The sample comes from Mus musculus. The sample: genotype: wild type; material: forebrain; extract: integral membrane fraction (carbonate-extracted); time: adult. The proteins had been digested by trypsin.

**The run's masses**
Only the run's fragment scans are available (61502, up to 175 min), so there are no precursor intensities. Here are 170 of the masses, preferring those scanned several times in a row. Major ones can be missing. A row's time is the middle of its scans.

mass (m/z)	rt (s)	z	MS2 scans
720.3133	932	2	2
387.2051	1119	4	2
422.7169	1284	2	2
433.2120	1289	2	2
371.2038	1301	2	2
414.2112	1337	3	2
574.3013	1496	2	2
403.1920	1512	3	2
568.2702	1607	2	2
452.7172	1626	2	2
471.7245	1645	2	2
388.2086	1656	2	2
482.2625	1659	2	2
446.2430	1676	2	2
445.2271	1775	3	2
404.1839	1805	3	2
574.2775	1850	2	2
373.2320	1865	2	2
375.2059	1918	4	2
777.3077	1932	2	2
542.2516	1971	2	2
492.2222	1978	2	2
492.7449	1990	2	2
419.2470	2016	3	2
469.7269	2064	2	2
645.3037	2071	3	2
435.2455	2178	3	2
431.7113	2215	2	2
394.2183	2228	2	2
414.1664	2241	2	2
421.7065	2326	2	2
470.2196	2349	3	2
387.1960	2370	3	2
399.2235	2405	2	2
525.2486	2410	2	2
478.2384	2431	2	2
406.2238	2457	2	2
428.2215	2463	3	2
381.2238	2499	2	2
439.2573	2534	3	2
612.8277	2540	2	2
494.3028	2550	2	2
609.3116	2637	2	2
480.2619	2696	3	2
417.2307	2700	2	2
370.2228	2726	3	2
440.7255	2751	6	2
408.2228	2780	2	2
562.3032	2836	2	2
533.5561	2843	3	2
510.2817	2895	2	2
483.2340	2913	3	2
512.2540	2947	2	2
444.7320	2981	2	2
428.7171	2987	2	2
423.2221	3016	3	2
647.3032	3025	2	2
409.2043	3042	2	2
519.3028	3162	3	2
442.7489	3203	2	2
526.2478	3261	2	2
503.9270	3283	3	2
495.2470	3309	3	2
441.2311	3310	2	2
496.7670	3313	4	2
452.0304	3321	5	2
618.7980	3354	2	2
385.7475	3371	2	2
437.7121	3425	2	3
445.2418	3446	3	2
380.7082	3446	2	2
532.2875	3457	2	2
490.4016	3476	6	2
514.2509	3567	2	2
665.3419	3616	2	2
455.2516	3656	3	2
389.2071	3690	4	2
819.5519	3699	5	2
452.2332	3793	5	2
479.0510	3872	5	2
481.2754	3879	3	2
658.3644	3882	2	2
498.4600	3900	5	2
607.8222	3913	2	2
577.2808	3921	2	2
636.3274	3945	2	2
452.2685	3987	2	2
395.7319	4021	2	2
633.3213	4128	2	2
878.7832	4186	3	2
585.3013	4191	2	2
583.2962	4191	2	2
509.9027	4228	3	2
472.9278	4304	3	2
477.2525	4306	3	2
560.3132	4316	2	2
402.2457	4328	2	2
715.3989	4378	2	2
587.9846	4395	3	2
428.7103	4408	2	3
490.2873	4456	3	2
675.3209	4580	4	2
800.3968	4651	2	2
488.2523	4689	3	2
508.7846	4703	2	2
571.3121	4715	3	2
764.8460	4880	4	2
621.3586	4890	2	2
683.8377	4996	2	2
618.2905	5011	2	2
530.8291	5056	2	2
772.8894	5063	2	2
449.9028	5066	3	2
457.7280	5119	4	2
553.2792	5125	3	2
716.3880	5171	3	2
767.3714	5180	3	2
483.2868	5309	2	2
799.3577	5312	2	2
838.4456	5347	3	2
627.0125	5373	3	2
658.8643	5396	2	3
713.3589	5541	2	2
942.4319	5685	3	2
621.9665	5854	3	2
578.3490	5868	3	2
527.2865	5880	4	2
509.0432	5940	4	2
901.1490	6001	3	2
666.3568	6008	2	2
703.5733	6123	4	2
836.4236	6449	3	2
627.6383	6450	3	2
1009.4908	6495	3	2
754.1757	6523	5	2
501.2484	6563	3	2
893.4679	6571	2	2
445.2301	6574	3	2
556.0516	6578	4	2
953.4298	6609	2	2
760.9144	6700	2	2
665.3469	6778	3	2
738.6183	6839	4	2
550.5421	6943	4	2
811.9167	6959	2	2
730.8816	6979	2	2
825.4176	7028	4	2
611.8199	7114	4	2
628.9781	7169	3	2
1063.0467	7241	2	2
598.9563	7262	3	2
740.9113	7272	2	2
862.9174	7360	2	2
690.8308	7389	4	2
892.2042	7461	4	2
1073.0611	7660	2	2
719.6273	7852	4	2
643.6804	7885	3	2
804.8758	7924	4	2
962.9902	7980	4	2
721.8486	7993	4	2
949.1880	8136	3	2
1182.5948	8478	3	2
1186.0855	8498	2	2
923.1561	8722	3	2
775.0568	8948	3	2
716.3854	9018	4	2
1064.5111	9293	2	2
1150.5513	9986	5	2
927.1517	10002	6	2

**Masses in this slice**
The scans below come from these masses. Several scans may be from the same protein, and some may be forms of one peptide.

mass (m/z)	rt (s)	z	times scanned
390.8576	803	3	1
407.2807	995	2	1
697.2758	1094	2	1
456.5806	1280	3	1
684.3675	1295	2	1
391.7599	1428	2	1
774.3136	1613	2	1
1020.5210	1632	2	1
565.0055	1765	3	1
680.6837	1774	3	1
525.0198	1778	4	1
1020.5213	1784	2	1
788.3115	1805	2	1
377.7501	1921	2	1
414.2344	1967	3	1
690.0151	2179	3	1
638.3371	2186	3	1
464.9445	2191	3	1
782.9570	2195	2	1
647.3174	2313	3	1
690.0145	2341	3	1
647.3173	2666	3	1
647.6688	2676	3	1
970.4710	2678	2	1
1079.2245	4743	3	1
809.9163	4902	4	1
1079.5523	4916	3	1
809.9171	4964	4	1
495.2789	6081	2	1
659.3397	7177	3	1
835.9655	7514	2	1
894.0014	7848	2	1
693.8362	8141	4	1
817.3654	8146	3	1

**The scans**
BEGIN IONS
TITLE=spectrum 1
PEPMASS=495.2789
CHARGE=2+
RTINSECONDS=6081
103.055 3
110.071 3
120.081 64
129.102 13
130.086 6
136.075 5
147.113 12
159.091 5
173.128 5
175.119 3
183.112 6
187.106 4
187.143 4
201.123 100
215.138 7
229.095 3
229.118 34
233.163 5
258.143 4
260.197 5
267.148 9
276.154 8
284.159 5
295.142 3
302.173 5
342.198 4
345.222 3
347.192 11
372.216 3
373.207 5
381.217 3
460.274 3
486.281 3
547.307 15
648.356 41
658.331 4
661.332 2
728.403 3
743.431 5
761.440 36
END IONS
Possible peptides:
* DLLTSLAEK 99%
Peak annotations: [(129.102, "y_1-H2O"), (130.086, "y_1-NH3"), (147.113, "y_1"), (187.143, "int. LT-CO"), (201.123, "a_2"), (215.138, "int. LT"), (229.118, "b_2"), (258.143, "y_2-H2O"), (276.154, "y_2"), (342.198, "b_3"), (347.192, "y_3"), (372.216, "y_7-H2O^2+"), (373.207, "int. TSLA"), (460.274, "y_4"), (547.307, "y_5"), (648.356, "y_6"), (743.431, "y_7-H2O"), (761.440, "y_7")]

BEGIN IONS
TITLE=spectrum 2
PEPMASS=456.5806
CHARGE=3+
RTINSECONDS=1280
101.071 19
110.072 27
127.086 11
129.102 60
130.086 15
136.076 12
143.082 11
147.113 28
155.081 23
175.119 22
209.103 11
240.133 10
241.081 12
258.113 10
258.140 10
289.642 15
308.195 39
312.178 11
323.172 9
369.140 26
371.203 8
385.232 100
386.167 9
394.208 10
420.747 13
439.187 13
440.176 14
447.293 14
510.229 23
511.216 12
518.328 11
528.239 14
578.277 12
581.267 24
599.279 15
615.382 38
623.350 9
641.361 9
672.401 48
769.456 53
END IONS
Possible peptides:
* QEQAAAPGPAATKK 99%
Peak annotations: [(101.071, "a_1"), (127.086, "int. PG-CO"), (129.102, "y_1-H2O"), (130.086, "y_1-NH3"), (143.082, "int. AA"), (147.113, "y_1"), (155.081, "int. PG"), (240.133, "int. AAP"), (241.081, "b_2-NH3"), (308.195, "y_6^2+"), (323.172, "int. APGP"), (369.140, "b_3-NH3"), (385.232, "y_8^2+"), (386.167, "b_3"), (394.208, "int. PGPAA"), (420.747, "y_9^2+"), (440.176, "b_4-NH3"), (447.293, "y_4"), (510.229, "b_5-H2O"), (511.216, "b_5-NH3"), (518.328, "y_5"), (528.239, "b_5"), (581.267, "b_6-H2O"), (599.279, "b_6"), (615.382, "y_6"), (672.401, "y_7"), (769.456, "y_8")]

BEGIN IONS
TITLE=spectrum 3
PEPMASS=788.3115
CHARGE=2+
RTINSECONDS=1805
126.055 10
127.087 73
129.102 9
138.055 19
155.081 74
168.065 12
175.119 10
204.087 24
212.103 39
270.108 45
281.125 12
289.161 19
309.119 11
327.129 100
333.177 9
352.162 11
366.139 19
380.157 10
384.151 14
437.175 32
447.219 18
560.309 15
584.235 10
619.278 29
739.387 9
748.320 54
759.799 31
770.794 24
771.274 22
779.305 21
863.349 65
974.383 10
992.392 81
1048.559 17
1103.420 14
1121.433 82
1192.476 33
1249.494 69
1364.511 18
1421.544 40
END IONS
Possible peptides:
* GPGDGAEEDES[Formyl]NTGGR 55%
* GPGDGAEEDESNT[Formyl]GGR 30%
Too few site-determining ions to place the modification firmly.
Peak annotations under the best match: [(127.087, "a_2"), (155.081, "b_2"), (175.119, "y_1"), (212.103, "b_3"), (270.108, "int. PGD"), (289.161, "y_3"), (309.119, "b_4-H2O"), (327.129, "b_4"), (366.139, "b_5-H2O"), (384.151, "b_5"), (437.175, "b_6-H2O"), (584.235, "b_7"), (619.278, "y_6"), (748.320, "y_7"), (759.799, "y_15^2+"), (779.305, "precursor-H2O^2+"), (863.349, "y_8"), (974.383, "y_9-H2O"), (992.392, "y_9"), (1103.420, "y_10-H2O"), (1121.433, "y_10"), (1192.476, "y_11"), (1249.494, "y_12"), (1364.511, "y_13"), (1421.544, "y_14")]

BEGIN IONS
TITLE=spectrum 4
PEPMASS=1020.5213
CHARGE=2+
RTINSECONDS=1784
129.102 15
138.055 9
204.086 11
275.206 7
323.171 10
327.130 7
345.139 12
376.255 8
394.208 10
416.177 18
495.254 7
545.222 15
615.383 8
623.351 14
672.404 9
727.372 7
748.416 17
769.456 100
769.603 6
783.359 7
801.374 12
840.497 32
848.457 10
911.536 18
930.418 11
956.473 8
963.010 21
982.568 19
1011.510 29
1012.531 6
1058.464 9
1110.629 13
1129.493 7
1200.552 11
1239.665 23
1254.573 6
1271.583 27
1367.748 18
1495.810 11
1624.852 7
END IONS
Compared with scan 2, this peptide measures about 672.31 Da heavier. Recurring here: scan 2's y_6, y_7 and y_8. Moved by the same mass: that scan's b_3 to 1058.464 (b_9 here), b_5 to 1200.552 (b_11 here), b_6 to 1271.583 (b_12 here).
Possible peptides:
* DTQAEKQEQAAAPGPAATKK 99%
Peak annotations: [(129.102, "y_1-H2O"), (275.206, "y_2"), (323.171, "int. APGP"), (327.130, "b_3-H2O"), (345.139, "b_3"), (376.255, "y_3"), (394.208, "int. PGPAA"), (416.177, "b_4"), (495.254, "int. PGPAAT"), (545.222, "b_5"), (615.383, "y_6"), (672.404, "y_7"), (748.416, "y_15^2+"), (769.456, "y_8"), (783.359, "b_7-H2O"), (801.374, "b_7"), (840.497, "y_9"), (848.457, "y_17^2+"), (911.536, "y_10"), (930.418, "b_8"), (963.010, "y_19^2+"), (982.568, "y_11"), (1011.510, "precursor-H2O^2+"), (1058.464, "b_9"), (1110.629, "y_12"), (1200.552, "b_11"), (1239.665, "y_13"), (1254.573, "b_12-NH3"), (1271.583, "b_12"), (1367.748, "y_14"), (1495.810, "y_15"), (1624.852, "y_16")]

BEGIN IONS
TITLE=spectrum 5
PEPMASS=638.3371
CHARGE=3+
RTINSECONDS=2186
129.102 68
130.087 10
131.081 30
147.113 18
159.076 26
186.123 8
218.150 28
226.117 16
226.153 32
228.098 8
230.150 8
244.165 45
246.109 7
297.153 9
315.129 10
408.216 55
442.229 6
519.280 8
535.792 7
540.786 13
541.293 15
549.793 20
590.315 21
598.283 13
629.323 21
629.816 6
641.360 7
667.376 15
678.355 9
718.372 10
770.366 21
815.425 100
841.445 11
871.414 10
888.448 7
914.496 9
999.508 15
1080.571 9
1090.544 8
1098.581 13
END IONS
Possible peptides:
* SASSPKPDTKVPQATAEAK 99%
Peak annotations: [(129.102, "y_1-H2O"), (130.087, "y_1-NH3"), (131.081, "a_2"), (147.113, "y_1"), (159.076, "b_2"), (218.150, "y_2"), (226.117, "int. PQ"), (226.153, "int. PK"), (228.098, "b_3-H2O"), (230.150, "int. TK"), (246.109, "b_3"), (297.153, "int. PQA"), (315.129, "b_4-H2O"), (408.216, "y_8^2+"), (442.229, "int. KPDT"), (519.280, "y_5"), (540.786, "b_11-H2O^2+"), (541.293, "b_11-H2O^2+ 13C"), (549.793, "b_11^2+"), (590.315, "y_6"), (598.283, "int. PQATAE"), (667.376, "int. PKPDTK"), (678.355, "y_13^2+"), (718.372, "y_7"), (770.366, "b_8"), (815.425, "y_8"), (871.414, "b_9"), (914.496, "y_9"), (999.508, "b_10"), (1080.571, "b_11-H2O"), (1098.581, "b_11")]

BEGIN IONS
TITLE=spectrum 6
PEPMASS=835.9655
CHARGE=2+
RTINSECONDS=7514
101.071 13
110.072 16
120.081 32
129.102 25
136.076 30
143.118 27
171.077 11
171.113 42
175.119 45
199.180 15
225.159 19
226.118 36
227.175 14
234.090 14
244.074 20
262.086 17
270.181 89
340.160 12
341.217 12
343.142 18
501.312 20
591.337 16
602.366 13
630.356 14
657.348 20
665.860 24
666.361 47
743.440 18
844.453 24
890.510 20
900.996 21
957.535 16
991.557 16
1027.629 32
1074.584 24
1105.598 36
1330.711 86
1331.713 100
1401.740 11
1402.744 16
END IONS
Possible peptides:
* GLVAPQNTFLENIVR 99%
Peak annotations: [(101.071, "immonium Q"), (120.081, "immonium F"), (143.118, "a_2"), (171.113, "b_2"), (175.119, "y_1"), (226.118, "int. PQ"), (270.181, "b_3"), (340.160, "int. PQN"), (341.217, "b_4"), (501.312, "y_4"), (630.356, "y_5"), (657.348, "y_11-NH3^2+"), (665.860, "y_11^2+"), (743.440, "y_6"), (890.510, "y_7"), (991.557, "y_8"), (1105.598, "y_9"), (1330.711, "y_11"), (1331.713, "y_11 13C"), (1401.740, "y_12"), (1402.744, "y_12 13C")]

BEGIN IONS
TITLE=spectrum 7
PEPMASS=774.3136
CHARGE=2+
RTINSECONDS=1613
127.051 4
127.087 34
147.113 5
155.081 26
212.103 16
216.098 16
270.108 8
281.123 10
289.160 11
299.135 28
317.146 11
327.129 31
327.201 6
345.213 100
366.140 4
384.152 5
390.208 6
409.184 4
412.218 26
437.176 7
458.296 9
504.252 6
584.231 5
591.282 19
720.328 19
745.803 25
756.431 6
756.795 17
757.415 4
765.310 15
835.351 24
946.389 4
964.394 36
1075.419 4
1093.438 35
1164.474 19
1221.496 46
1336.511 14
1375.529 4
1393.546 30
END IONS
Possible peptides:
* GPGDGAEEDESNTGGR 99%
Peak annotations: [(127.087, "a_2"), (155.081, "b_2"), (212.103, "b_3"), (216.098, "int. NT"), (270.108, "int. PGD"), (289.160, "y_3"), (299.135, "a_4"), (327.129, "b_4"), (366.140, "b_5-H2O"), (384.152, "b_5"), (390.208, "y_4"), (437.176, "b_6-H2O"), (504.252, "y_5"), (584.231, "b_7"), (591.282, "y_6"), (720.328, "y_7"), (745.803, "y_15^2+"), (765.310, "precursor-H2O^2+"), (835.351, "y_8"), (946.389, "y_9-H2O"), (964.394, "y_9"), (1075.419, "y_10-H2O"), (1093.438, "y_10"), (1164.474, "y_11"), (1221.496, "y_12"), (1336.511, "y_13"), (1375.529, "y_14-H2O"), (1393.546, "y_14")]

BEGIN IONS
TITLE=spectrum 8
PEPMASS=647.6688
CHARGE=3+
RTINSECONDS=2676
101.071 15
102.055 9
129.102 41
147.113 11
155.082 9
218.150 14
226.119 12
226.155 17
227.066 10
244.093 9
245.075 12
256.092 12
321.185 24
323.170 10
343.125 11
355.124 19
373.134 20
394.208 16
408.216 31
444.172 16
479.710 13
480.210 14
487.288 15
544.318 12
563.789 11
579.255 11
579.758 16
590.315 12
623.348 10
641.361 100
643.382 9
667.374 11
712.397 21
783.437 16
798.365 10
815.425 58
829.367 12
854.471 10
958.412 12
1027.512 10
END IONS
Possible peptides:
* [Formyl]-SASSPKPDTKVPQATAEAK 20%
* S[Formyl]ASSPKPDTKVPQATAEAK 5%
* SAS[Formyl]SPKPDTKVPQATAEAK 5%
Too few site-determining ions to place the modification firmly.
Peak annotations under the best match: [(101.071, "immonium Q"), (102.055, "immonium E"), (129.102, "y_1-H2O"), (147.113, "y_1"), (218.150, "y_2"), (256.092, "b_3-H2O"), (343.125, "b_4-H2O"), (408.216, "y_8^2+"), (563.789, "b_11^2+"), (590.315, "y_6"), (667.374, "int. PKPDTK"), (798.365, "b_8"), (815.425, "y_8"), (1027.512, "b_10")]

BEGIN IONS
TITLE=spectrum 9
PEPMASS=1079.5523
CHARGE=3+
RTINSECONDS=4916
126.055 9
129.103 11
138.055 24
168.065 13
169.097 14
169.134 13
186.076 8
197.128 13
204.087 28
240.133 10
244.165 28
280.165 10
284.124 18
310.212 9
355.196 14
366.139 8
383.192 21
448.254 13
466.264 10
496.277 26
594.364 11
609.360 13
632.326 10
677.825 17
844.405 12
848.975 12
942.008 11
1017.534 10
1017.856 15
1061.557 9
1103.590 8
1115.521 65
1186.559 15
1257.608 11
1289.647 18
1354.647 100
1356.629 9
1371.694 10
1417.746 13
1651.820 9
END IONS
Possible peptides:
* ADPVLLNN[Deamidated]HSNLKPAPTVPAAPSSPDATSEPK 35%
* ADPVLLN[Deamidated]NHSNLKPAPTVPAAPSSPDATSEPK 30%
* ADPVLLNNHSN[Deamidated]LKPAPTVPAAPSSPDATSEPK 20%
Too few site-determining ions to place the modification firmly.
Peak annotations under the best match: [(129.103, "y_1-H2O"), (169.097, "int. PA"), (169.134, "int. PV-CO"), (197.128, "int. PV"), (240.133, "int. PAA"), (244.165, "y_2"), (284.124, "b_3"), (310.212, "int. PVL"), (355.196, "y_3-H2O"), (383.192, "b_4"), (466.264, "int. PAPTV"), (496.277, "b_5"), (609.360, "b_6"), (632.326, "y_6"), (677.825, "y_14^2+"), (844.405, "y_8"), (942.008, "b_18^2+"), (1017.534, "b_20-NH3^2+"), (1115.521, "y_11"), (1186.559, "y_12"), (1289.647, "b_12"), (1354.647, "y_14"), (1417.746, "b_13"), (1651.820, "y_17")]

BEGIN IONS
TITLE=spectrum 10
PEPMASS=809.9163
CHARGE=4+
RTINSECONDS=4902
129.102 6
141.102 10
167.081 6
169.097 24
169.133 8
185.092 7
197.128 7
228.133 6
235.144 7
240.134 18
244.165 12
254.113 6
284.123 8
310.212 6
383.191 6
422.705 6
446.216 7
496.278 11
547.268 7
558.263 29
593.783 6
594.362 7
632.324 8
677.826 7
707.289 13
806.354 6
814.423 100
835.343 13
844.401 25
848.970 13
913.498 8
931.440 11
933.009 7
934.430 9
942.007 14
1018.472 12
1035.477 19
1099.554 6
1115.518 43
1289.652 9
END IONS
Possible peptides:
* ADPVLLN[Deamidated]NHSNLKPAPTVPAAPSSPDATSEPK 30%
* ADPVLLNN[Deamidated]HSNLKPAPTVPAAPSSPDATSEPK 30%
* ADPVLLNNHSN[Deamidated]LKPAPTVPAAPSSPDATSEPK 25%
Too few site-determining ions to place the modification firmly.
Peak annotations under the best match: [(129.102, "y_1-H2O"), (141.102, "int. PA-CO"), (167.081, "int. PS-H2O"), (169.097, "int. PA"), (169.133, "int. PV-CO"), (185.092, "int. PS"), (197.128, "int. PV"), (228.133, "int. NL"), (240.134, "int. PAA"), (244.165, "y_2"), (284.123, "b_3"), (310.212, "int. PVL"), (383.191, "b_4"), (422.705, "y_8^2+"), (496.278, "b_5"), (558.263, "y_11^2+"), (593.783, "y_12^2+"), (632.324, "y_6"), (677.826, "y_14^2+"), (844.401, "y_8"), (931.440, "y_9"), (942.007, "b_18^2+"), (1018.472, "y_10"), (1115.518, "y_11"), (1289.652, "b_12")]

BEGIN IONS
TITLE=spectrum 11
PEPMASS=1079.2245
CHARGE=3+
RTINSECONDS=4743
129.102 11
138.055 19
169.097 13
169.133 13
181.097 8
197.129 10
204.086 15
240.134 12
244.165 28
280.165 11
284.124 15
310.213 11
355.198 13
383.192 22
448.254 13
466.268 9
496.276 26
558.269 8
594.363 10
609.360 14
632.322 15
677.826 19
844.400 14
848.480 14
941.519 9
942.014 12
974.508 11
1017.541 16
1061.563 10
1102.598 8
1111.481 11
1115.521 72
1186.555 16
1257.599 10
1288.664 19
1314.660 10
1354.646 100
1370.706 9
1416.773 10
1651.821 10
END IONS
Possible peptides:
* ADPVLLNNHSNLKPAPTVPAAPSSPDATSEPK 90%
Peak annotations: [(129.102, "y_1-H2O"), (169.097, "int. PA"), (169.133, "int. PV-CO"), (197.129, "int. PV"), (240.134, "int. PAA"), (244.165, "y_2"), (284.124, "b_3"), (310.213, "int. PVL"), (355.198, "y_3-H2O"), (383.192, "b_4"), (466.268, "int. PAPTV"), (496.276, "b_5"), (558.269, "y_11^2+"), (609.360, "b_6"), (632.322, "y_6"), (677.826, "y_14^2+"), (844.400, "y_8"), (941.519, "b_18^2+"), (942.014, "b_18^2+ 13C"), (974.508, "b_9"), (1115.521, "y_11"), (1186.555, "y_12"), (1257.599, "y_13"), (1288.664, "b_12"), (1354.646, "y_14"), (1370.706, "y_27^2+"), (1416.773, "b_13"), (1651.821, "y_17")]

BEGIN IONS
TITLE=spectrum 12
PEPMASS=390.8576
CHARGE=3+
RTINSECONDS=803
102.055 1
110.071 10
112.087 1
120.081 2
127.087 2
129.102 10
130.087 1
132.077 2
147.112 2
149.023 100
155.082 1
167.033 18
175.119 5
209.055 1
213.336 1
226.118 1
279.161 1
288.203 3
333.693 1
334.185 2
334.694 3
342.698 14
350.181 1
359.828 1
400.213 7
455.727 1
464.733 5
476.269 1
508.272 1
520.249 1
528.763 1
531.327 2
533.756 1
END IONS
Possible peptides:
* NQEDQRPQR 99%
Peak annotations: [(102.055, "immonium E"), (112.087, "immonium R-NH3"), (175.119, "y_1"), (334.185, "y_5-NH3^2+"), (342.698, "y_5^2+"), (400.213, "y_6^2+"), (455.727, "y_7-H2O^2+"), (464.733, "y_7^2+"), (520.249, "y_8-NH3^2+"), (528.763, "y_8^2+")]

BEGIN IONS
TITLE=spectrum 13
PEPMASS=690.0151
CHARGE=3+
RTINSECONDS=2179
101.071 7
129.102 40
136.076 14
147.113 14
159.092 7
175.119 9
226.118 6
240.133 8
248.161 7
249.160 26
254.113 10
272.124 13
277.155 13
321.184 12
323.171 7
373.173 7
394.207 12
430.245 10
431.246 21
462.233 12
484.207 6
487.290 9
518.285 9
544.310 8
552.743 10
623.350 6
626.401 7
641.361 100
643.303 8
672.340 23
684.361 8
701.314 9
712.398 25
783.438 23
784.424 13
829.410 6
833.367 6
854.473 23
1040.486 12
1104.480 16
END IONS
Possible peptides:
* [Formyl]-KDTQAEKQEQAAAPGPAATK 65%
* K[Formyl]DTQAEKQEQAAAPGPAATK 20%
Too few site-determining ions to place the modification firmly.
Peak annotations under the best match: [(101.071, "immonium Q"), (129.102, "a_1"), (147.113, "y_1"), (226.118, "int. APG"), (240.133, "int. AAP"), (248.161, "y_2"), (254.113, "b_2-H2O"), (272.124, "b_2"), (321.184, "y_7^2+"), (323.171, "int. APGP"), (373.173, "b_3"), (394.207, "int. PGPAA"), (484.207, "b_4-NH3"), (487.290, "y_5"), (544.310, "y_6"), (623.350, "y_7-H2O"), (641.361, "y_7"), (643.303, "b_11^2+"), (684.361, "y_14^2+"), (701.314, "b_6"), (712.398, "y_8"), (783.438, "y_9"), (829.410, "b_7"), (854.473, "y_10")]

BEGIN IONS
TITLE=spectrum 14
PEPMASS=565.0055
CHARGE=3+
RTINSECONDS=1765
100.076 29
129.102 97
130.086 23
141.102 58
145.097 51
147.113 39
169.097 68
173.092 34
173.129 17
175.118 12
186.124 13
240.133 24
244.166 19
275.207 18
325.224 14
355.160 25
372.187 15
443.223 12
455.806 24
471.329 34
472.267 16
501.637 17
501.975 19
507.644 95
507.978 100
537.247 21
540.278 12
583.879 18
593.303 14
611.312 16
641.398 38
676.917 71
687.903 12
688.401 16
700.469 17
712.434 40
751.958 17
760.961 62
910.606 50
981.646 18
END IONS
Possible peptides:
* ATPAADGKAPLTKPVKK 99%
Peak annotations: [(129.102, "y_1-H2O"), (130.086, "y_1-NH3"), (141.102, "int. PA-CO"), (145.097, "a_2"), (147.113, "y_1"), (169.097, "int. PA"), (173.092, "b_2"), (186.124, "int. GK"), (240.133, "int. PAA"), (275.207, "y_2"), (325.224, "int. KPV"), (355.160, "int. PAAD"), (372.187, "int. ADGK"), (455.806, "y_8^2+"), (471.329, "y_4"), (507.644, "y_15^3+"), (507.978, "y_15^3+ 13C"), (540.278, "int. PAADGK"), (583.879, "y_11^2+"), (641.398, "y_12^2+"), (676.917, "y_13^2+"), (700.469, "y_6"), (712.434, "y_14^2+"), (751.958, "y_15-H2O^2+"), (760.961, "y_15^2+"), (910.606, "y_8"), (981.646, "y_9")]

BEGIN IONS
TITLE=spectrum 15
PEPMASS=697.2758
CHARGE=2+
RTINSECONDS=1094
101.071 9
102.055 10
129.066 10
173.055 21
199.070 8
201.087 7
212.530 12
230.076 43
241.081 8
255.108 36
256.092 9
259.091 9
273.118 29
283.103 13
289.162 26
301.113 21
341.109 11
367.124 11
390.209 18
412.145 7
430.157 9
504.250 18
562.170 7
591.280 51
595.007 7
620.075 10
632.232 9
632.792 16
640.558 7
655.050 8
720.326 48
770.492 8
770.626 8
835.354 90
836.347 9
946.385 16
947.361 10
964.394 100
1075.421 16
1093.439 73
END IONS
Compared with scan 7, this peptide measures about 154.08 Da lighter. Recurring here: that scan's y_3, y_4, y_5, y_6, y_7, y_8, y_9 and y_10. Shifted by that mass: scan 7's b_4 to 173.055 (b_2 here), b_5 to 230.076 (b_3 here), b_7 to 430.157 (b_5 here).
Possible peptides:
* GDGAEEDESNTGGR 99%
Peak annotations: [(101.071, "int. GA-CO"), (102.055, "immonium E"), (129.066, "int. GA"), (173.055, "b_2"), (201.087, "int. AE"), (230.076, "b_3"), (241.081, "int. EE-H2O"), (259.091, "int. EE"), (273.118, "a_4"), (283.103, "b_4-H2O"), (289.162, "y_3"), (301.113, "b_4"), (390.209, "y_4"), (412.145, "b_5-H2O"), (430.157, "b_5"), (504.250, "y_5"), (591.280, "y_6"), (720.326, "y_7"), (835.354, "y_8"), (946.385, "y_9-H2O"), (947.361, "y_9-NH3"), (964.394, "y_9"), (1075.421, "y_10-H2O"), (1093.439, "y_10")]

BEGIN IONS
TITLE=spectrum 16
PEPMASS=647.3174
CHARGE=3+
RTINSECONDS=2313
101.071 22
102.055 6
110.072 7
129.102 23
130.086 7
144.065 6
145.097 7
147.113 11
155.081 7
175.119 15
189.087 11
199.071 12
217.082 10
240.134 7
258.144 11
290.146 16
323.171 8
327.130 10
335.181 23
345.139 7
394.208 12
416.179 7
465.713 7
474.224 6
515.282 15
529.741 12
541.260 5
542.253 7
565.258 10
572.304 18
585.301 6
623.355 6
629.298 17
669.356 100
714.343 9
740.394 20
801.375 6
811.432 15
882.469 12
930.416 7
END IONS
Compared with scan 4, the neutral mass is about 100.10 Da lighter. Shared peaks include scan 4's b_3, b_4, b_7 and b_8. Moved by the same mass: scan 4's y_6 to 515.282 (y_5 here), y_7 to 572.304 (y_6 here), y_8 to 669.356 (y_7 here), y_9 to 740.394 (y_8 here), y_10 to 811.432 (y_9 here).
Possible peptides:
* DTQAEKQEQAAAPGPAAT[Formyl]K 85%
Peak annotations: [(101.071, "immonium Q"), (102.055, "immonium E"), (129.102, "y_1-H2O"), (130.086, "y_1-NH3"), (147.113, "y_1"), (155.081, "int. PG"), (189.087, "a_2"), (199.071, "b_2-H2O"), (217.082, "b_2"), (240.134, "int. AAP"), (258.144, "y_5^2+"), (323.171, "int. APGP"), (327.130, "b_3-H2O"), (335.181, "y_7^2+"), (345.139, "b_3"), (394.208, "int. PGPAA"), (416.179, "b_4"), (465.713, "b_8^2+"), (515.282, "y_5"), (529.741, "b_9^2+"), (565.258, "b_10^2+"), (572.304, "y_6"), (669.356, "y_7"), (740.394, "y_8"), (801.375, "b_7"), (811.432, "y_9"), (882.469, "y_10"), (930.416, "b_8")]

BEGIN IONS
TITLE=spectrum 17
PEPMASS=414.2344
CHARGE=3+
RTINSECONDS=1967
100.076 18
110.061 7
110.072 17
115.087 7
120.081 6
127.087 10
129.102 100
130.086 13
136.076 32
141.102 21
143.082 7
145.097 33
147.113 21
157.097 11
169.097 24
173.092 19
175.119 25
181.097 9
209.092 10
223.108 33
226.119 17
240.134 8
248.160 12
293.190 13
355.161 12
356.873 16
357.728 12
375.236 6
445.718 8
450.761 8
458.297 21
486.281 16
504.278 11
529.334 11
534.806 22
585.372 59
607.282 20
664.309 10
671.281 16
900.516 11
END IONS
Against scan 14, the neutral mass is about 452.31 Da lighter. Recurring here: scan 14's b_2 and y_1. Shifted by that mass, divided by the ion's charge: scan 14's y_6 to 248.160 (y_2 here), y_8 to 458.297 (y_4 here), y_9 to 529.334 (y_5 here), y_11^2+ to 357.728 (y_7^2+ here), y_13^2+ to 450.761 (y_9^2+ here).
Possible peptides:
* ATPAADGKAPLTK 99%
Peak annotations: [(129.102, "y_1-H2O"), (130.086, "y_1-NH3"), (145.097, "a_2"), (147.113, "y_1"), (173.092, "b_2"), (240.134, "int. PAA"), (248.160, "y_2"), (355.161, "int. PAAD"), (356.873, "y_11^3+"), (357.728, "y_7^2+"), (450.761, "y_9^2+"), (458.297, "y_4"), (486.281, "y_10^2+"), (529.334, "y_5"), (534.806, "y_11^2+"), (900.516, "y_9")]

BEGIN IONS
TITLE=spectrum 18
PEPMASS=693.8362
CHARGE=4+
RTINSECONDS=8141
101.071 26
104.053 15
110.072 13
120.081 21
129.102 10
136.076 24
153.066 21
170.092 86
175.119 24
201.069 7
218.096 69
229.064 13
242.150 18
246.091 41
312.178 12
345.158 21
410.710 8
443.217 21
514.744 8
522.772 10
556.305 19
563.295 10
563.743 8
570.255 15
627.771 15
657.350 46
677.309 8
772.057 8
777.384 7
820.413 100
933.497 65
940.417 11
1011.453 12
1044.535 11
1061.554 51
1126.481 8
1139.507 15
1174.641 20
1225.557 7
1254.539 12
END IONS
Possible peptides:
* NMVDPSQHIFDDAQLQIYTLMHR 99%
Peak annotations: [(101.071, "immonium Q"), (104.053, "immonium M"), (110.072, "immonium H"), (120.081, "immonium F"), (136.076, "immonium Y"), (175.119, "y_1"), (218.096, "a_2"), (229.064, "b_2-NH3"), (242.150, "int. QL"), (246.091, "b_2"), (312.178, "y_2"), (345.158, "b_3"), (410.710, "y_6^2+"), (443.217, "y_3"), (522.772, "y_8-NH3^2+"), (556.305, "y_4"), (563.295, "int. PSQHI"), (657.350, "y_5"), (820.413, "y_6"), (933.497, "y_7"), (1044.535, "y_8-NH3"), (1061.554, "y_8"), (1174.641, "y_9")]

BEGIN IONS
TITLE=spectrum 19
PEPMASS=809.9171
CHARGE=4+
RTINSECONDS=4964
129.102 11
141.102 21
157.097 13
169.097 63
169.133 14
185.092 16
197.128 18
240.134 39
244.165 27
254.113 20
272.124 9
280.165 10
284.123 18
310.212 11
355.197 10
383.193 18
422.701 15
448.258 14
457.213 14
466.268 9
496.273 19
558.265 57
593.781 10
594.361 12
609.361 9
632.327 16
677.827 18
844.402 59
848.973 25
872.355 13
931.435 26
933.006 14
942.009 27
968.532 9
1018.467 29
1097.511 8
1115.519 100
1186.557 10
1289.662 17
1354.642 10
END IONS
Possible peptides:
* ADPVLLNN[Deamidated]HSNLKPAPTVPAAPSSPDATSEPK 35%
* ADPVLLN[Deamidated]NHSNLKPAPTVPAAPSSPDATSEPK 30%
* ADPVLLNNHSN[Deamidated]LKPAPTVPAAPSSPDATSEPK 25%
Too few site-determining ions to place the modification firmly.
Peak annotations under the best match: [(129.102, "y_1-H2O"), (141.102, "int. PA-CO"), (157.097, "int. PS-CO"), (169.097, "int. PA"), (169.133, "int. PV-CO"), (185.092, "int. PS"), (197.128, "int. PV"), (240.134, "int. PAA"), (244.165, "y_2"), (254.113, "int. PSS-H2O"), (272.124, "int. PSS"), (284.123, "b_3"), (310.212, "int. PVL"), (355.197, "y_3-H2O"), (383.193, "b_4"), (422.701, "y_8^2+"), (457.213, "y_9-H2O^2+"), (466.268, "int. PAPTV"), (496.273, "b_5"), (558.265, "y_11^2+"), (593.781, "y_12^2+"), (609.361, "b_6"), (632.327, "y_6"), (677.827, "y_14^2+"), (844.402, "y_8"), (931.435, "y_9"), (933.006, "b_18-H2O^2+"), (942.009, "b_18^2+"), (1018.467, "y_10"), (1097.511, "y_11-H2O"), (1115.519, "y_11"), (1186.557, "y_12"), (1289.662, "b_12"), (1354.642, "y_14")]

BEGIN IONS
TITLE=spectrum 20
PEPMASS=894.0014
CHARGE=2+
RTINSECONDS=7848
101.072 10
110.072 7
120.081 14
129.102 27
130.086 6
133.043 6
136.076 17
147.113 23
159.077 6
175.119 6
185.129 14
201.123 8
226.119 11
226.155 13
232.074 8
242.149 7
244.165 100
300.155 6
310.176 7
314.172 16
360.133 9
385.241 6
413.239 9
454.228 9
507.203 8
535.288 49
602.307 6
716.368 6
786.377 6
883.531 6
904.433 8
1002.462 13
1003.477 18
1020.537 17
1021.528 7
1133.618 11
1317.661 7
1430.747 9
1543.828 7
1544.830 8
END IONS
Possible peptides:
* LAEVLQLGSDILPQYK 99%
Peak annotations: [(101.072, "immonium Q"), (129.102, "y_1-H2O"), (130.086, "y_1-NH3"), (136.076, "immonium Y"), (147.113, "y_1"), (185.129, "b_2"), (300.155, "int. AEV"), (310.176, "y_2"), (314.172, "b_3"), (385.241, "a_4"), (413.239, "b_4"), (535.288, "y_4"), (1020.537, "y_9"), (1133.618, "y_10")]

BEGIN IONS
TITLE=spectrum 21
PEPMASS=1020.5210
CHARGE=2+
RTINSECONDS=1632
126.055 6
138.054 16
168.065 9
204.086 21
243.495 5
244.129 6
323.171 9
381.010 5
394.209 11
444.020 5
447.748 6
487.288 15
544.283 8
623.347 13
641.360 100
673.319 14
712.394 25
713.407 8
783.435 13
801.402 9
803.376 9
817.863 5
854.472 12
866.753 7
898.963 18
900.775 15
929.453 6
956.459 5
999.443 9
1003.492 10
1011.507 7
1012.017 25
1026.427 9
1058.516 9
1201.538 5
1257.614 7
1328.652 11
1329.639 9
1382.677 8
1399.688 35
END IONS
Possible peptides:
* KDTQAEKQEQAAAPGPAATK 99%
Peak annotations: [(244.129, "b_2"), (323.171, "int. APGP"), (394.209, "int. PGPAA"), (487.288, "y_5"), (544.283, "b_5"), (623.347, "y_7-H2O"), (641.360, "y_7"), (673.319, "b_6"), (712.394, "y_8"), (783.435, "y_9"), (801.402, "b_7"), (854.472, "y_10"), (898.963, "y_18^2+"), (929.453, "b_8"), (956.459, "y_19^2+"), (1011.507, "precursor-H2O^2+"), (1012.017, "precursor-NH3^2+"), (1058.516, "b_9"), (1257.614, "b_11"), (1328.652, "b_12"), (1382.677, "b_13-NH3"), (1399.688, "b_13")]

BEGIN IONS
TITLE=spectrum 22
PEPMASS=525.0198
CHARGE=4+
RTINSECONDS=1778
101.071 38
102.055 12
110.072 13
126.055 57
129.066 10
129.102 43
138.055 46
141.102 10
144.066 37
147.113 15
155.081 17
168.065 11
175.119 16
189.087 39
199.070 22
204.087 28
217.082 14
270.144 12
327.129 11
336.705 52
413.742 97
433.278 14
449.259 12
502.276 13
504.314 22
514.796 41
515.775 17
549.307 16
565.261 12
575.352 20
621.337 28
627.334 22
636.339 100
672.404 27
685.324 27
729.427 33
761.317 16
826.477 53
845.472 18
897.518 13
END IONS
Compared with scan 4, this peptide measures about 57.02 Da heavier. Moved by the same mass: scan 4's y_3 to 433.278, y_6 to 672.404, y_7 to 729.427, y_8 to 826.477, y_9 to 897.518.
Possible peptides:
* DTQAEKQEQAAAPGPAATK[Carbamidomethyl]K 75%
Peak annotations: [(101.071, "immonium Q"), (102.055, "immonium E"), (129.102, "y_1-H2O"), (147.113, "y_1"), (155.081, "int. PG"), (189.087, "a_2"), (199.070, "b_2-H2O"), (217.082, "b_2"), (327.129, "b_3-H2O"), (336.705, "y_6^2+"), (413.742, "y_8^2+"), (433.278, "y_3"), (449.259, "y_9^2+"), (504.314, "y_4"), (565.261, "b_10^2+"), (575.352, "y_5"), (672.404, "y_6"), (729.427, "y_7"), (826.477, "y_8"), (897.518, "y_9")]

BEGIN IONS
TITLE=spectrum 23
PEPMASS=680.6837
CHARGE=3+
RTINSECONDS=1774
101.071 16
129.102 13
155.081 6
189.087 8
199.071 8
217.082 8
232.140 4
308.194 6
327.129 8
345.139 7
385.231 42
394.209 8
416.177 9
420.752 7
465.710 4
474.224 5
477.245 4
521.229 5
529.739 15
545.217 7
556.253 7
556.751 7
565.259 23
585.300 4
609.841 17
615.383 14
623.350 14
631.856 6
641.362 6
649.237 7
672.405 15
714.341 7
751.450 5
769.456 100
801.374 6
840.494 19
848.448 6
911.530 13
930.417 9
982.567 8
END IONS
The same neutral mass as scan 4, in a different charge state and at about the same time. Recurring here: scan 4's b_8, y_6, y_7, y_8, y_9, y_10, y_11 and y_17^2+.
Possible peptides:
* DTQAEKQEQAAAPGPAATKK 99%
Peak annotations: [(101.071, "immonium Q"), (129.102, "y_1-H2O"), (155.081, "int. PG"), (189.087, "a_2"), (199.071, "b_2-H2O"), (217.082, "b_2"), (308.194, "y_6^2+"), (327.129, "b_3-H2O"), (345.139, "b_3"), (385.231, "y_8^2+"), (394.209, "int. PGPAA"), (416.177, "b_4"), (420.752, "y_9^2+"), (465.710, "b_8^2+"), (521.229, "b_9-NH3^2+"), (529.739, "b_9^2+"), (545.217, "b_5"), (556.253, "b_10-H2O^2+"), (556.751, "b_10-NH3^2+"), (565.259, "b_10^2+"), (615.383, "y_6"), (672.405, "y_7"), (751.450, "y_8-H2O"), (769.456, "y_8"), (801.374, "b_7"), (840.494, "y_9"), (848.448, "y_17^2+"), (911.530, "y_10"), (930.417, "b_8"), (982.567, "y_11")]

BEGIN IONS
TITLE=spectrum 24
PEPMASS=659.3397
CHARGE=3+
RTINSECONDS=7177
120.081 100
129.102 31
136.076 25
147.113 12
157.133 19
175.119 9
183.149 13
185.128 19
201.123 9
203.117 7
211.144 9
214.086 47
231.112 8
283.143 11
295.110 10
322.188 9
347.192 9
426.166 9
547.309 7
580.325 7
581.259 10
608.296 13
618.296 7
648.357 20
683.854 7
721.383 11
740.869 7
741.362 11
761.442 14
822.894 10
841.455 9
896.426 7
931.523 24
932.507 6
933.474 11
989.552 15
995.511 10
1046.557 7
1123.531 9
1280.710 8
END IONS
Compared with scan 1, the neutral mass is about 986.45 Da heavier. The peaks in common include scan 1's y_1, y_3, y_5, y_6 and y_7.
Possible peptides:
* FM[Oxidation]NSTVYKDLLTSLAEK 99%
Peak annotations: [(120.081, "immonium F"), (129.102, "y_1-H2O"), (136.076, "immonium Y"), (147.113, "y_1"), (157.133, "int. LA-CO"), (185.128, "int. LA"), (201.123, "int. TV"), (231.112, "b_2-CH4SO"), (295.110, "b_2"), (347.192, "y_3"), (547.309, "y_5"), (608.296, "b_10^2+"), (648.357, "y_6"), (761.442, "y_7"), (841.455, "y_15^2+"), (989.552, "y_9"), (1280.710, "y_11")]

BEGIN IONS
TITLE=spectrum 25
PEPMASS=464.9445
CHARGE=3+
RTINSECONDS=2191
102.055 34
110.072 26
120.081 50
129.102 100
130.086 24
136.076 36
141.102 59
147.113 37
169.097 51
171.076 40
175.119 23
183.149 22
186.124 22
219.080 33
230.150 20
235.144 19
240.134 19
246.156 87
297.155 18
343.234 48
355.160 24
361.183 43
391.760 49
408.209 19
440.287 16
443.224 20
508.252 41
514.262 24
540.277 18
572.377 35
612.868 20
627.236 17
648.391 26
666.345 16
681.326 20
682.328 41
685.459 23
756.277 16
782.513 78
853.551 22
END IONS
Possible peptides:
* PAADGKAPLTKPVK 99%
Peak annotations: [(129.102, "y_1-H2O"), (130.086, "y_1-NH3"), (141.102, "a_2"), (147.113, "y_1"), (169.097, "b_2"), (186.124, "int. GK"), (230.150, "int. TK"), (240.134, "b_3"), (297.155, "b_7-H2O^2+"), (343.234, "y_3"), (355.160, "b_4"), (391.760, "y_7^2+"), (440.287, "int. PLTK"), (540.277, "b_6"), (572.377, "y_5"), (612.868, "y_12^2+"), (648.391, "y_13^2+"), (685.459, "y_6"), (782.513, "y_7"), (853.551, "y_8")]

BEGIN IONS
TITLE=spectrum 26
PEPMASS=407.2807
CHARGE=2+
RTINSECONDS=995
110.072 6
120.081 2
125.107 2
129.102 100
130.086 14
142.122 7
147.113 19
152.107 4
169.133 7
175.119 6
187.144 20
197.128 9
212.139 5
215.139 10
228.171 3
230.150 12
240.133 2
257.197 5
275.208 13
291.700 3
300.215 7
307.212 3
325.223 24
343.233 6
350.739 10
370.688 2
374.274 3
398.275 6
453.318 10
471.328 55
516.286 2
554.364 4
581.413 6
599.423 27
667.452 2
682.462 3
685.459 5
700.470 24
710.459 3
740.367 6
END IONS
Compared with scan 14, the neutral mass is about 879.45 Da lighter. Recurring here: that scan's y_1, y_2, y_4 and y_6.
Possible peptides:
* LTKPVKK 99%
Peak annotations: [(129.102, "y_1-H2O"), (130.086, "y_1-NH3"), (147.113, "y_1"), (187.144, "a_2"), (197.128, "b_2-H2O"), (212.139, "int. TK-H2O"), (215.139, "b_2"), (228.171, "int. VK"), (230.150, "int. TK"), (257.197, "y_2-H2O"), (275.208, "y_2"), (291.700, "y_5-NH3^2+"), (300.215, "y_5^2+"), (325.223, "b_3-H2O"), (343.233, "b_3"), (350.739, "y_6^2+"), (374.274, "y_3"), (398.275, "precursor-H2O^2+"), (453.318, "y_4-H2O"), (471.328, "y_4"), (599.423, "y_5"), (667.452, "b_6"), (682.462, "y_6-H2O"), (700.470, "y_6")]

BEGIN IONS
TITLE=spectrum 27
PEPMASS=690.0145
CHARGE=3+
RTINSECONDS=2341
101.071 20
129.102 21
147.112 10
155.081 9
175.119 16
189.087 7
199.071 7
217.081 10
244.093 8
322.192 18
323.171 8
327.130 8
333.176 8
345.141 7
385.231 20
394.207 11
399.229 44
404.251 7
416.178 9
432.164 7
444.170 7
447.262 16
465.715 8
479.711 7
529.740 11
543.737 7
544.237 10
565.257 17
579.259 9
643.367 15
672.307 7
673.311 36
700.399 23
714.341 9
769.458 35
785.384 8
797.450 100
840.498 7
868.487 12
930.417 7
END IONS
Compared with scan 23, the neutral mass is about 27.99 Da heavier. The peaks in common include that scan's b_2, b_3, b_4, b_8, b_8^2+, b_9^2+ and b_10^2+. Shifted by that mass, divided by the ion's charge: scan 23's y_6 to 643.367, y_6^2+ to 322.192, y_7 to 700.399, y_8 to 797.450, y_8^2+ to 399.229.
Possible peptides:
* DTQAEKQEQAAAPGPAATK[Formyl]K 55%
* DTQAEKQEQAAAPGPAAT[Formyl]KK 30%
Too few site-determining ions to place the modification firmly.
Peak annotations under the best match: [(101.071, "immonium Q"), (129.102, "y_1-H2O"), (147.112, "y_1"), (155.081, "int. PG"), (189.087, "a_2"), (199.071, "b_2-H2O"), (217.081, "b_2"), (322.192, "y_6^2+"), (323.171, "int. APGP"), (327.130, "b_3-H2O"), (345.141, "b_3"), (394.207, "int. PGPAA"), (399.229, "y_8^2+"), (404.251, "y_3"), (416.178, "b_4"), (465.715, "b_8^2+"), (529.740, "b_9^2+"), (565.257, "b_10^2+"), (643.367, "y_6"), (673.311, "b_6"), (700.399, "y_7"), (797.450, "y_8"), (868.487, "y_9"), (930.417, "b_8")]

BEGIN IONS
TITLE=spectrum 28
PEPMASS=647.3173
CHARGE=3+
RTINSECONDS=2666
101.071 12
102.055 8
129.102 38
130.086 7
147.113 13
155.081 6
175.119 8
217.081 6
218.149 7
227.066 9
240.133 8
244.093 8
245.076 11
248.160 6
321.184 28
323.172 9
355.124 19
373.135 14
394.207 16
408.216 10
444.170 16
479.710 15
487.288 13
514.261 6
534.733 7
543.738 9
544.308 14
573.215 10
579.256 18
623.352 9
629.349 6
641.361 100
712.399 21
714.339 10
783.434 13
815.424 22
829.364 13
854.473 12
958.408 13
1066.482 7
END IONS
Relative to scan 21, this peptide measures about 100.10 Da lighter. The peaks in common include that scan's y_5, y_7, y_8, y_9 and y_10. Moved by the same mass: that scan's b_6 to 573.215 (b_5 here), b_8 to 829.364 (b_7 here), b_9 to 958.408 (b_8 here).
Possible peptides:
* [Formyl]-DTQAEKQEQAAAPGPAATK 85%
Peak annotations: [(101.071, "immonium Q"), (102.055, "immonium E"), (129.102, "y_1-H2O"), (130.086, "y_1-NH3"), (147.113, "y_1"), (155.081, "int. PG"), (217.081, "a_2"), (227.066, "b_2-H2O"), (240.133, "int. AAP"), (245.076, "b_2"), (248.160, "y_2"), (321.184, "y_7^2+"), (323.172, "int. APGP"), (355.124, "b_3-H2O"), (373.135, "b_3"), (394.207, "int. PGPAA"), (444.170, "b_4"), (479.710, "b_8^2+"), (487.288, "y_5"), (514.261, "int. KQEQ"), (534.733, "b_9-H2O^2+"), (543.738, "b_9^2+"), (544.308, "y_6"), (573.215, "b_5"), (579.256, "b_10^2+"), (623.352, "y_7-H2O"), (641.361, "y_7"), (712.399, "y_8"), (783.434, "y_9"), (829.364, "b_7"), (854.473, "y_10"), (958.408, "b_8")]

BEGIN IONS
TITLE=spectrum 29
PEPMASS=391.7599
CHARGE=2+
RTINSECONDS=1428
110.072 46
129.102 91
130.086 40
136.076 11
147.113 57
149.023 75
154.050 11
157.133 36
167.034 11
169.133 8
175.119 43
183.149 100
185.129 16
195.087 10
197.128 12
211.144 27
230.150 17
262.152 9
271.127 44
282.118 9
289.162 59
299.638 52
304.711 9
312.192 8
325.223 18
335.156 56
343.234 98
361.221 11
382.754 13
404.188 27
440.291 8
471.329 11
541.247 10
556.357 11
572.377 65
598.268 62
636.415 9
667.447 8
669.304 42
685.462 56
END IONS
Compared with scan 25, this peptide measures about 610.31 Da lighter. The peaks in common include that scan's y_1, y_3, y_5 and y_6.
Possible peptides:
* PLTKPVK 98%
Peak annotations: [(129.102, "y_1-H2O"), (130.086, "y_1-NH3"), (147.113, "y_1"), (183.149, "a_2"), (211.144, "b_2"), (312.192, "b_3"), (325.223, "y_3-H2O"), (343.234, "y_3"), (382.754, "precursor-H2O^2+"), (440.291, "b_4"), (471.329, "y_4"), (572.377, "y_5"), (636.415, "b_6"), (667.447, "y_6-H2O"), (685.462, "y_6")]

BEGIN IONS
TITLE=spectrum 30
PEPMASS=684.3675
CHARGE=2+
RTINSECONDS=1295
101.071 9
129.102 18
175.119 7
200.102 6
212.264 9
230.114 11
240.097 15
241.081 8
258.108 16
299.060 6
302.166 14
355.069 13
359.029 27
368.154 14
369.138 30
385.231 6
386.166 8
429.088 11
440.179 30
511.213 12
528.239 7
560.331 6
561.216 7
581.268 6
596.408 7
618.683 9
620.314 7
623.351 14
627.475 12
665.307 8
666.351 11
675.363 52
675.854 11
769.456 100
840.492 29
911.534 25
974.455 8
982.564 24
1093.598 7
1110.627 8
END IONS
Same neutral mass as scan 2, in a different charge state and at about the same time. The peaks in common include scan 2's b_3, b_5, y_8 and y_8^2+.
Possible peptides:
* QEQAAAPGPAATKK 90%
Peak annotations: [(101.071, "a_1"), (129.102, "y_1-H2O"), (200.102, "int. QA"), (230.114, "a_2"), (240.097, "b_2-H2O"), (241.081, "b_2-NH3"), (258.108, "b_2"), (368.154, "b_3-H2O"), (369.138, "b_3-NH3"), (385.231, "y_8^2+"), (386.166, "b_3"), (440.179, "b_4-NH3"), (511.213, "b_5-NH3"), (528.239, "b_5"), (581.268, "b_6-H2O"), (675.363, "precursor-H2O^2+"), (675.854, "precursor-NH3^2+"), (769.456, "y_8"), (840.492, "y_9"), (911.534, "y_10"), (982.564, "y_11"), (1093.598, "y_12-NH3"), (1110.627, "y_12")]

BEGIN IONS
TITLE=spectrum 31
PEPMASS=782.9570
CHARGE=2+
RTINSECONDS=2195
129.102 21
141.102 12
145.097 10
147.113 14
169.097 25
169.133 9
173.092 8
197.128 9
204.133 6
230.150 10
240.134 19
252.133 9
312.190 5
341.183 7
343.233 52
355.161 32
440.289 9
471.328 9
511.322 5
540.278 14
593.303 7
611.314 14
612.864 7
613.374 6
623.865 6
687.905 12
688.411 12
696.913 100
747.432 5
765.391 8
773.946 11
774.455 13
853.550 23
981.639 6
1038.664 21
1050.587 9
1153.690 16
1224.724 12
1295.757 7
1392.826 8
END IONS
Relative to scan 14, the neutral mass is about 128.10 Da lighter. The peaks in common include that scan's b_2 and y_1. Shifted by that mass, divided by the ion's charge: that scan's y_4 to 343.233 (y_3 here), y_9 to 853.550 (y_8 here), y_13^2+ to 612.864 (y_12^2+ here), y_15^2+ to 696.913 (y_14^2+ here).
Possible peptides:
* ATPAADGKAPLTKPVK 99%
Peak annotations: [(129.102, "y_1-H2O"), (141.102, "int. PA-CO"), (145.097, "a_2"), (147.113, "y_1"), (169.097, "int. PA"), (169.133, "int. PV-CO"), (173.092, "b_2"), (197.128, "int. PV"), (230.150, "int. TK"), (240.134, "int. PAA"), (252.133, "b_3-H2O"), (312.190, "int. PLT"), (341.183, "b_4"), (343.233, "y_3"), (355.161, "int. PAAD"), (471.328, "y_4"), (511.322, "y_10-NH3^2+"), (540.278, "int. PAADGK"), (612.864, "y_12^2+"), (687.905, "y_14-H2O^2+"), (688.411, "y_14-H2O^2+ 13C"), (696.913, "y_14^2+"), (747.432, "y_15^2+"), (765.391, "b_9-H2O"), (773.946, "precursor-H2O^2+"), (853.550, "y_8"), (981.639, "y_9"), (1038.664, "y_10"), (1153.690, "y_11"), (1224.724, "y_12"), (1295.757, "y_13"), (1392.826, "y_14")]

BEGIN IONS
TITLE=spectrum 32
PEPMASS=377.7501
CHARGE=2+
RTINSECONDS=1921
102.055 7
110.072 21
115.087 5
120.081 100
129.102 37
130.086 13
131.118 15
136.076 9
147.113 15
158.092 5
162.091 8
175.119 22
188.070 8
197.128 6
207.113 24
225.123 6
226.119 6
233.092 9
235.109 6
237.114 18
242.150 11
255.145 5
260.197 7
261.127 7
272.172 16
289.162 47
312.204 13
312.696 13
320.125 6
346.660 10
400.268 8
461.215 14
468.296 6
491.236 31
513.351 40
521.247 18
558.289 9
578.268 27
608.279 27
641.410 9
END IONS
Possible peptides:
* LGAIPKR 45%
Peak annotations: [(158.092, "y_1-NH3"), (175.119, "y_1"), (242.150, "b_3"), (312.696, "y_6-NH3^2+"), (400.268, "y_3"), (513.351, "y_4"), (641.410, "y_6")]

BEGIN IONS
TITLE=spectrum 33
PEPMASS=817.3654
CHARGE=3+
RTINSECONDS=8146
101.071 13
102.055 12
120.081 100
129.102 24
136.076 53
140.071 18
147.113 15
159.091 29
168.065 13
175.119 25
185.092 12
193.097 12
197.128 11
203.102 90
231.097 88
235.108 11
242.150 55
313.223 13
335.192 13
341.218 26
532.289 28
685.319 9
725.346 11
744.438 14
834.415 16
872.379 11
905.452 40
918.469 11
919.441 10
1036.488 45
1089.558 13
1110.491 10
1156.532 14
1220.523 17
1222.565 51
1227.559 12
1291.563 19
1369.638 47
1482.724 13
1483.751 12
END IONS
Possible peptides:
* TEFSEENMLFWMAC[Carbamidomethyl]EELKR 90%
Peak annotations: [(102.055, "immonium E"), (120.081, "immonium F"), (159.091, "immonium W"), (175.119, "y_1"), (203.102, "a_2"), (231.097, "b_2"), (235.108, "int. FS"), (685.319, "y_10^2+"), (834.415, "y_6"), (905.452, "y_7"), (1036.488, "y_8"), (1110.491, "y_17^2+"), (1222.565, "y_9"), (1369.638, "y_10"), (1482.724, "y_11")]

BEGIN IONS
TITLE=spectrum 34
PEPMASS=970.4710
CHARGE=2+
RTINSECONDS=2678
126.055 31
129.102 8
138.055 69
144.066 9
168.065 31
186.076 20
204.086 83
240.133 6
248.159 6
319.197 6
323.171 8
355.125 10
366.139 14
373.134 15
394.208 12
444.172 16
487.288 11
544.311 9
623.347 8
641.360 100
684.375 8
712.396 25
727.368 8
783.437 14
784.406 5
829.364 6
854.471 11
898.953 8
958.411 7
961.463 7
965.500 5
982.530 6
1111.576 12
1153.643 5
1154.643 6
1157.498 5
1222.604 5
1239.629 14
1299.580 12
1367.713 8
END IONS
Same neutral mass as scan 28, in a different charge state and at about the same time. Shared peaks include that scan's b_8, y_2, y_5, y_6, y_7, y_8, y_9 and y_10.
Possible peptides:
* [Formyl]-DTQAEKQEQAAAPGPAATK 85%
Peak annotations: [(129.102, "y_1-H2O"), (240.133, "int. AAP"), (248.159, "y_2"), (319.197, "y_3"), (323.171, "int. APGP"), (355.125, "b_3-H2O"), (373.134, "b_3"), (394.208, "int. PGPAA"), (444.172, "b_4"), (487.288, "y_5"), (544.311, "y_6"), (623.347, "y_7-H2O"), (641.360, "y_7"), (684.375, "y_14^2+"), (712.396, "y_8"), (783.437, "y_9"), (784.406, "y_16^2+"), (829.364, "b_7"), (854.471, "y_10"), (898.953, "y_18^2+"), (958.411, "b_8"), (961.463, "precursor-H2O^2+"), (965.500, "y_11-NH3"), (982.530, "y_11"), (1111.576, "y_12"), (1157.498, "b_10"), (1222.604, "y_13-NH3"), (1239.629, "y_13"), (1299.580, "b_12"), (1367.713, "y_14")]

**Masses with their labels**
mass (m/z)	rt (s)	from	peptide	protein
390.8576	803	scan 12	NQEDQRPQR	Rgs20
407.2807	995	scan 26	LTKPVKK	Cend1
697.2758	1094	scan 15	GDGAEEDESNTGGR	Cend1
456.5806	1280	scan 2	QEQAAAPGPAATKK	Cend1
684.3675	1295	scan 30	QEQAAAPGPAATKK	Cend1
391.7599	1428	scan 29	PLTKPVK	Cend1
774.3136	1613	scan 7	GPGDGAEEDESNTGGR	Cend1
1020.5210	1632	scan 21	KDTQAEKQEQAAAPGPAATK	Cend1
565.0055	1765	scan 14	ATPAADGKAPLTKPVKK	Cend1
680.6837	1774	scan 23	DTQAEKQEQAAAPGPAATKK	Cend1
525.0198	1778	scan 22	DTQAEKQEQAAAPGPAATK[Carbamidomethyl]K (uncertain)	Cend1, if the peptide is right
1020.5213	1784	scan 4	DTQAEKQEQAAAPGPAATKK	Cend1
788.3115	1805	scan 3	GPGDGAEEDES[Formyl]NTGGR (site uncertain)	Cend1
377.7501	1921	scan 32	LGAIPKR (only a guess)	-
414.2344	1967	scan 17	ATPAADGKAPLTK	Cend1
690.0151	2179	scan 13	[Formyl]-KDTQAEKQEQAAAPGPAATK (site uncertain)	Cend1
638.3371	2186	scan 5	SASSPKPDTKVPQATAEAK	Cend1
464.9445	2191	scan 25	PAADGKAPLTKPVK	Cend1
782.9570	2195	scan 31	ATPAADGKAPLTKPVK	Cend1
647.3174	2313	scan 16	DTQAEKQEQAAAPGPAAT[Formyl]K	Cend1
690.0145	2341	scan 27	DTQAEKQEQAAAPGPAATK[Formyl]K (site uncertain)	Cend1
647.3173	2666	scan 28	[Formyl]-DTQAEKQEQAAAPGPAATK	Cend1
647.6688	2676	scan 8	[Formyl]-SASSPKPDTKVPQATAEAK (only a guess)	Cend1, if the peptide is right
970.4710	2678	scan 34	[Formyl]-DTQAEKQEQAAAPGPAATK	Cend1
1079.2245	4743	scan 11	ADPVLLNNHSNLKPAPTVPAAPSSPDATSEPK	Cend1
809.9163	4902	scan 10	ADPVLLN[Deamidated]NHSNLKPAPTVPAAPSSPDATSEPK (site uncertain)	Cend1
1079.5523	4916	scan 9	ADPVLLNN[Deamidated]HSNLKPAPTVPAAPSSPDATSEPK (site uncertain)	Cend1
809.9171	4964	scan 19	ADPVLLNN[Deamidated]HSNLKPAPTVPAAPSSPDATSEPK (site uncertain)	Cend1
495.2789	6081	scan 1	DLLTSLAEK	Rgs20
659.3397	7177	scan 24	FM[Oxidation]NSTVYKDLLTSLAEK	Rgs20
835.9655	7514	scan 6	GLVAPQNTFLENIVR	Kcnh1 (or a close relative)
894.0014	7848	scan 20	LAEVLQLGSDILPQYK	Kcnh1 (or a close relative)
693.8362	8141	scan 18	NMVDPSQHIFDDAQLQIYTLMHR	Rgs20
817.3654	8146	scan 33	TEFSEENMLFWMAC[Carbamidomethyl]EELKR	Rgs20

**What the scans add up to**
- Scans 1, 12, 18, 24 and 33: 5 peptides of Regulator of G-protein signaling 20 (Rgs20, Q9QZB1). These scans cover residues 76-84, 133-151, 191-213 and 219-235 of its 239 residues.
- Scans 2, 3, 4, 5, 7, 9, 10, 11, 13, 14, 15, 16, 17, 19, 21, 23, 25, 26, 27, 28, 29, 30, 31 and 34: 14 peptides of Cell cycle exit and neuronal differentiation protein 1 (Cend1, Q9JKC6). These scans cover residues 7-62 and 67-114 of its 149 residues. Scans 8 and 22 may belong here too.
- Scans 6 and 20: 2 peptides of Voltage-gated delayed rectifier potassium channel KCNH1 (Kcnh1, Q60603). These scans cover residues 9-23 and 184-199 of its 989 residues. Each could also come from a close relative.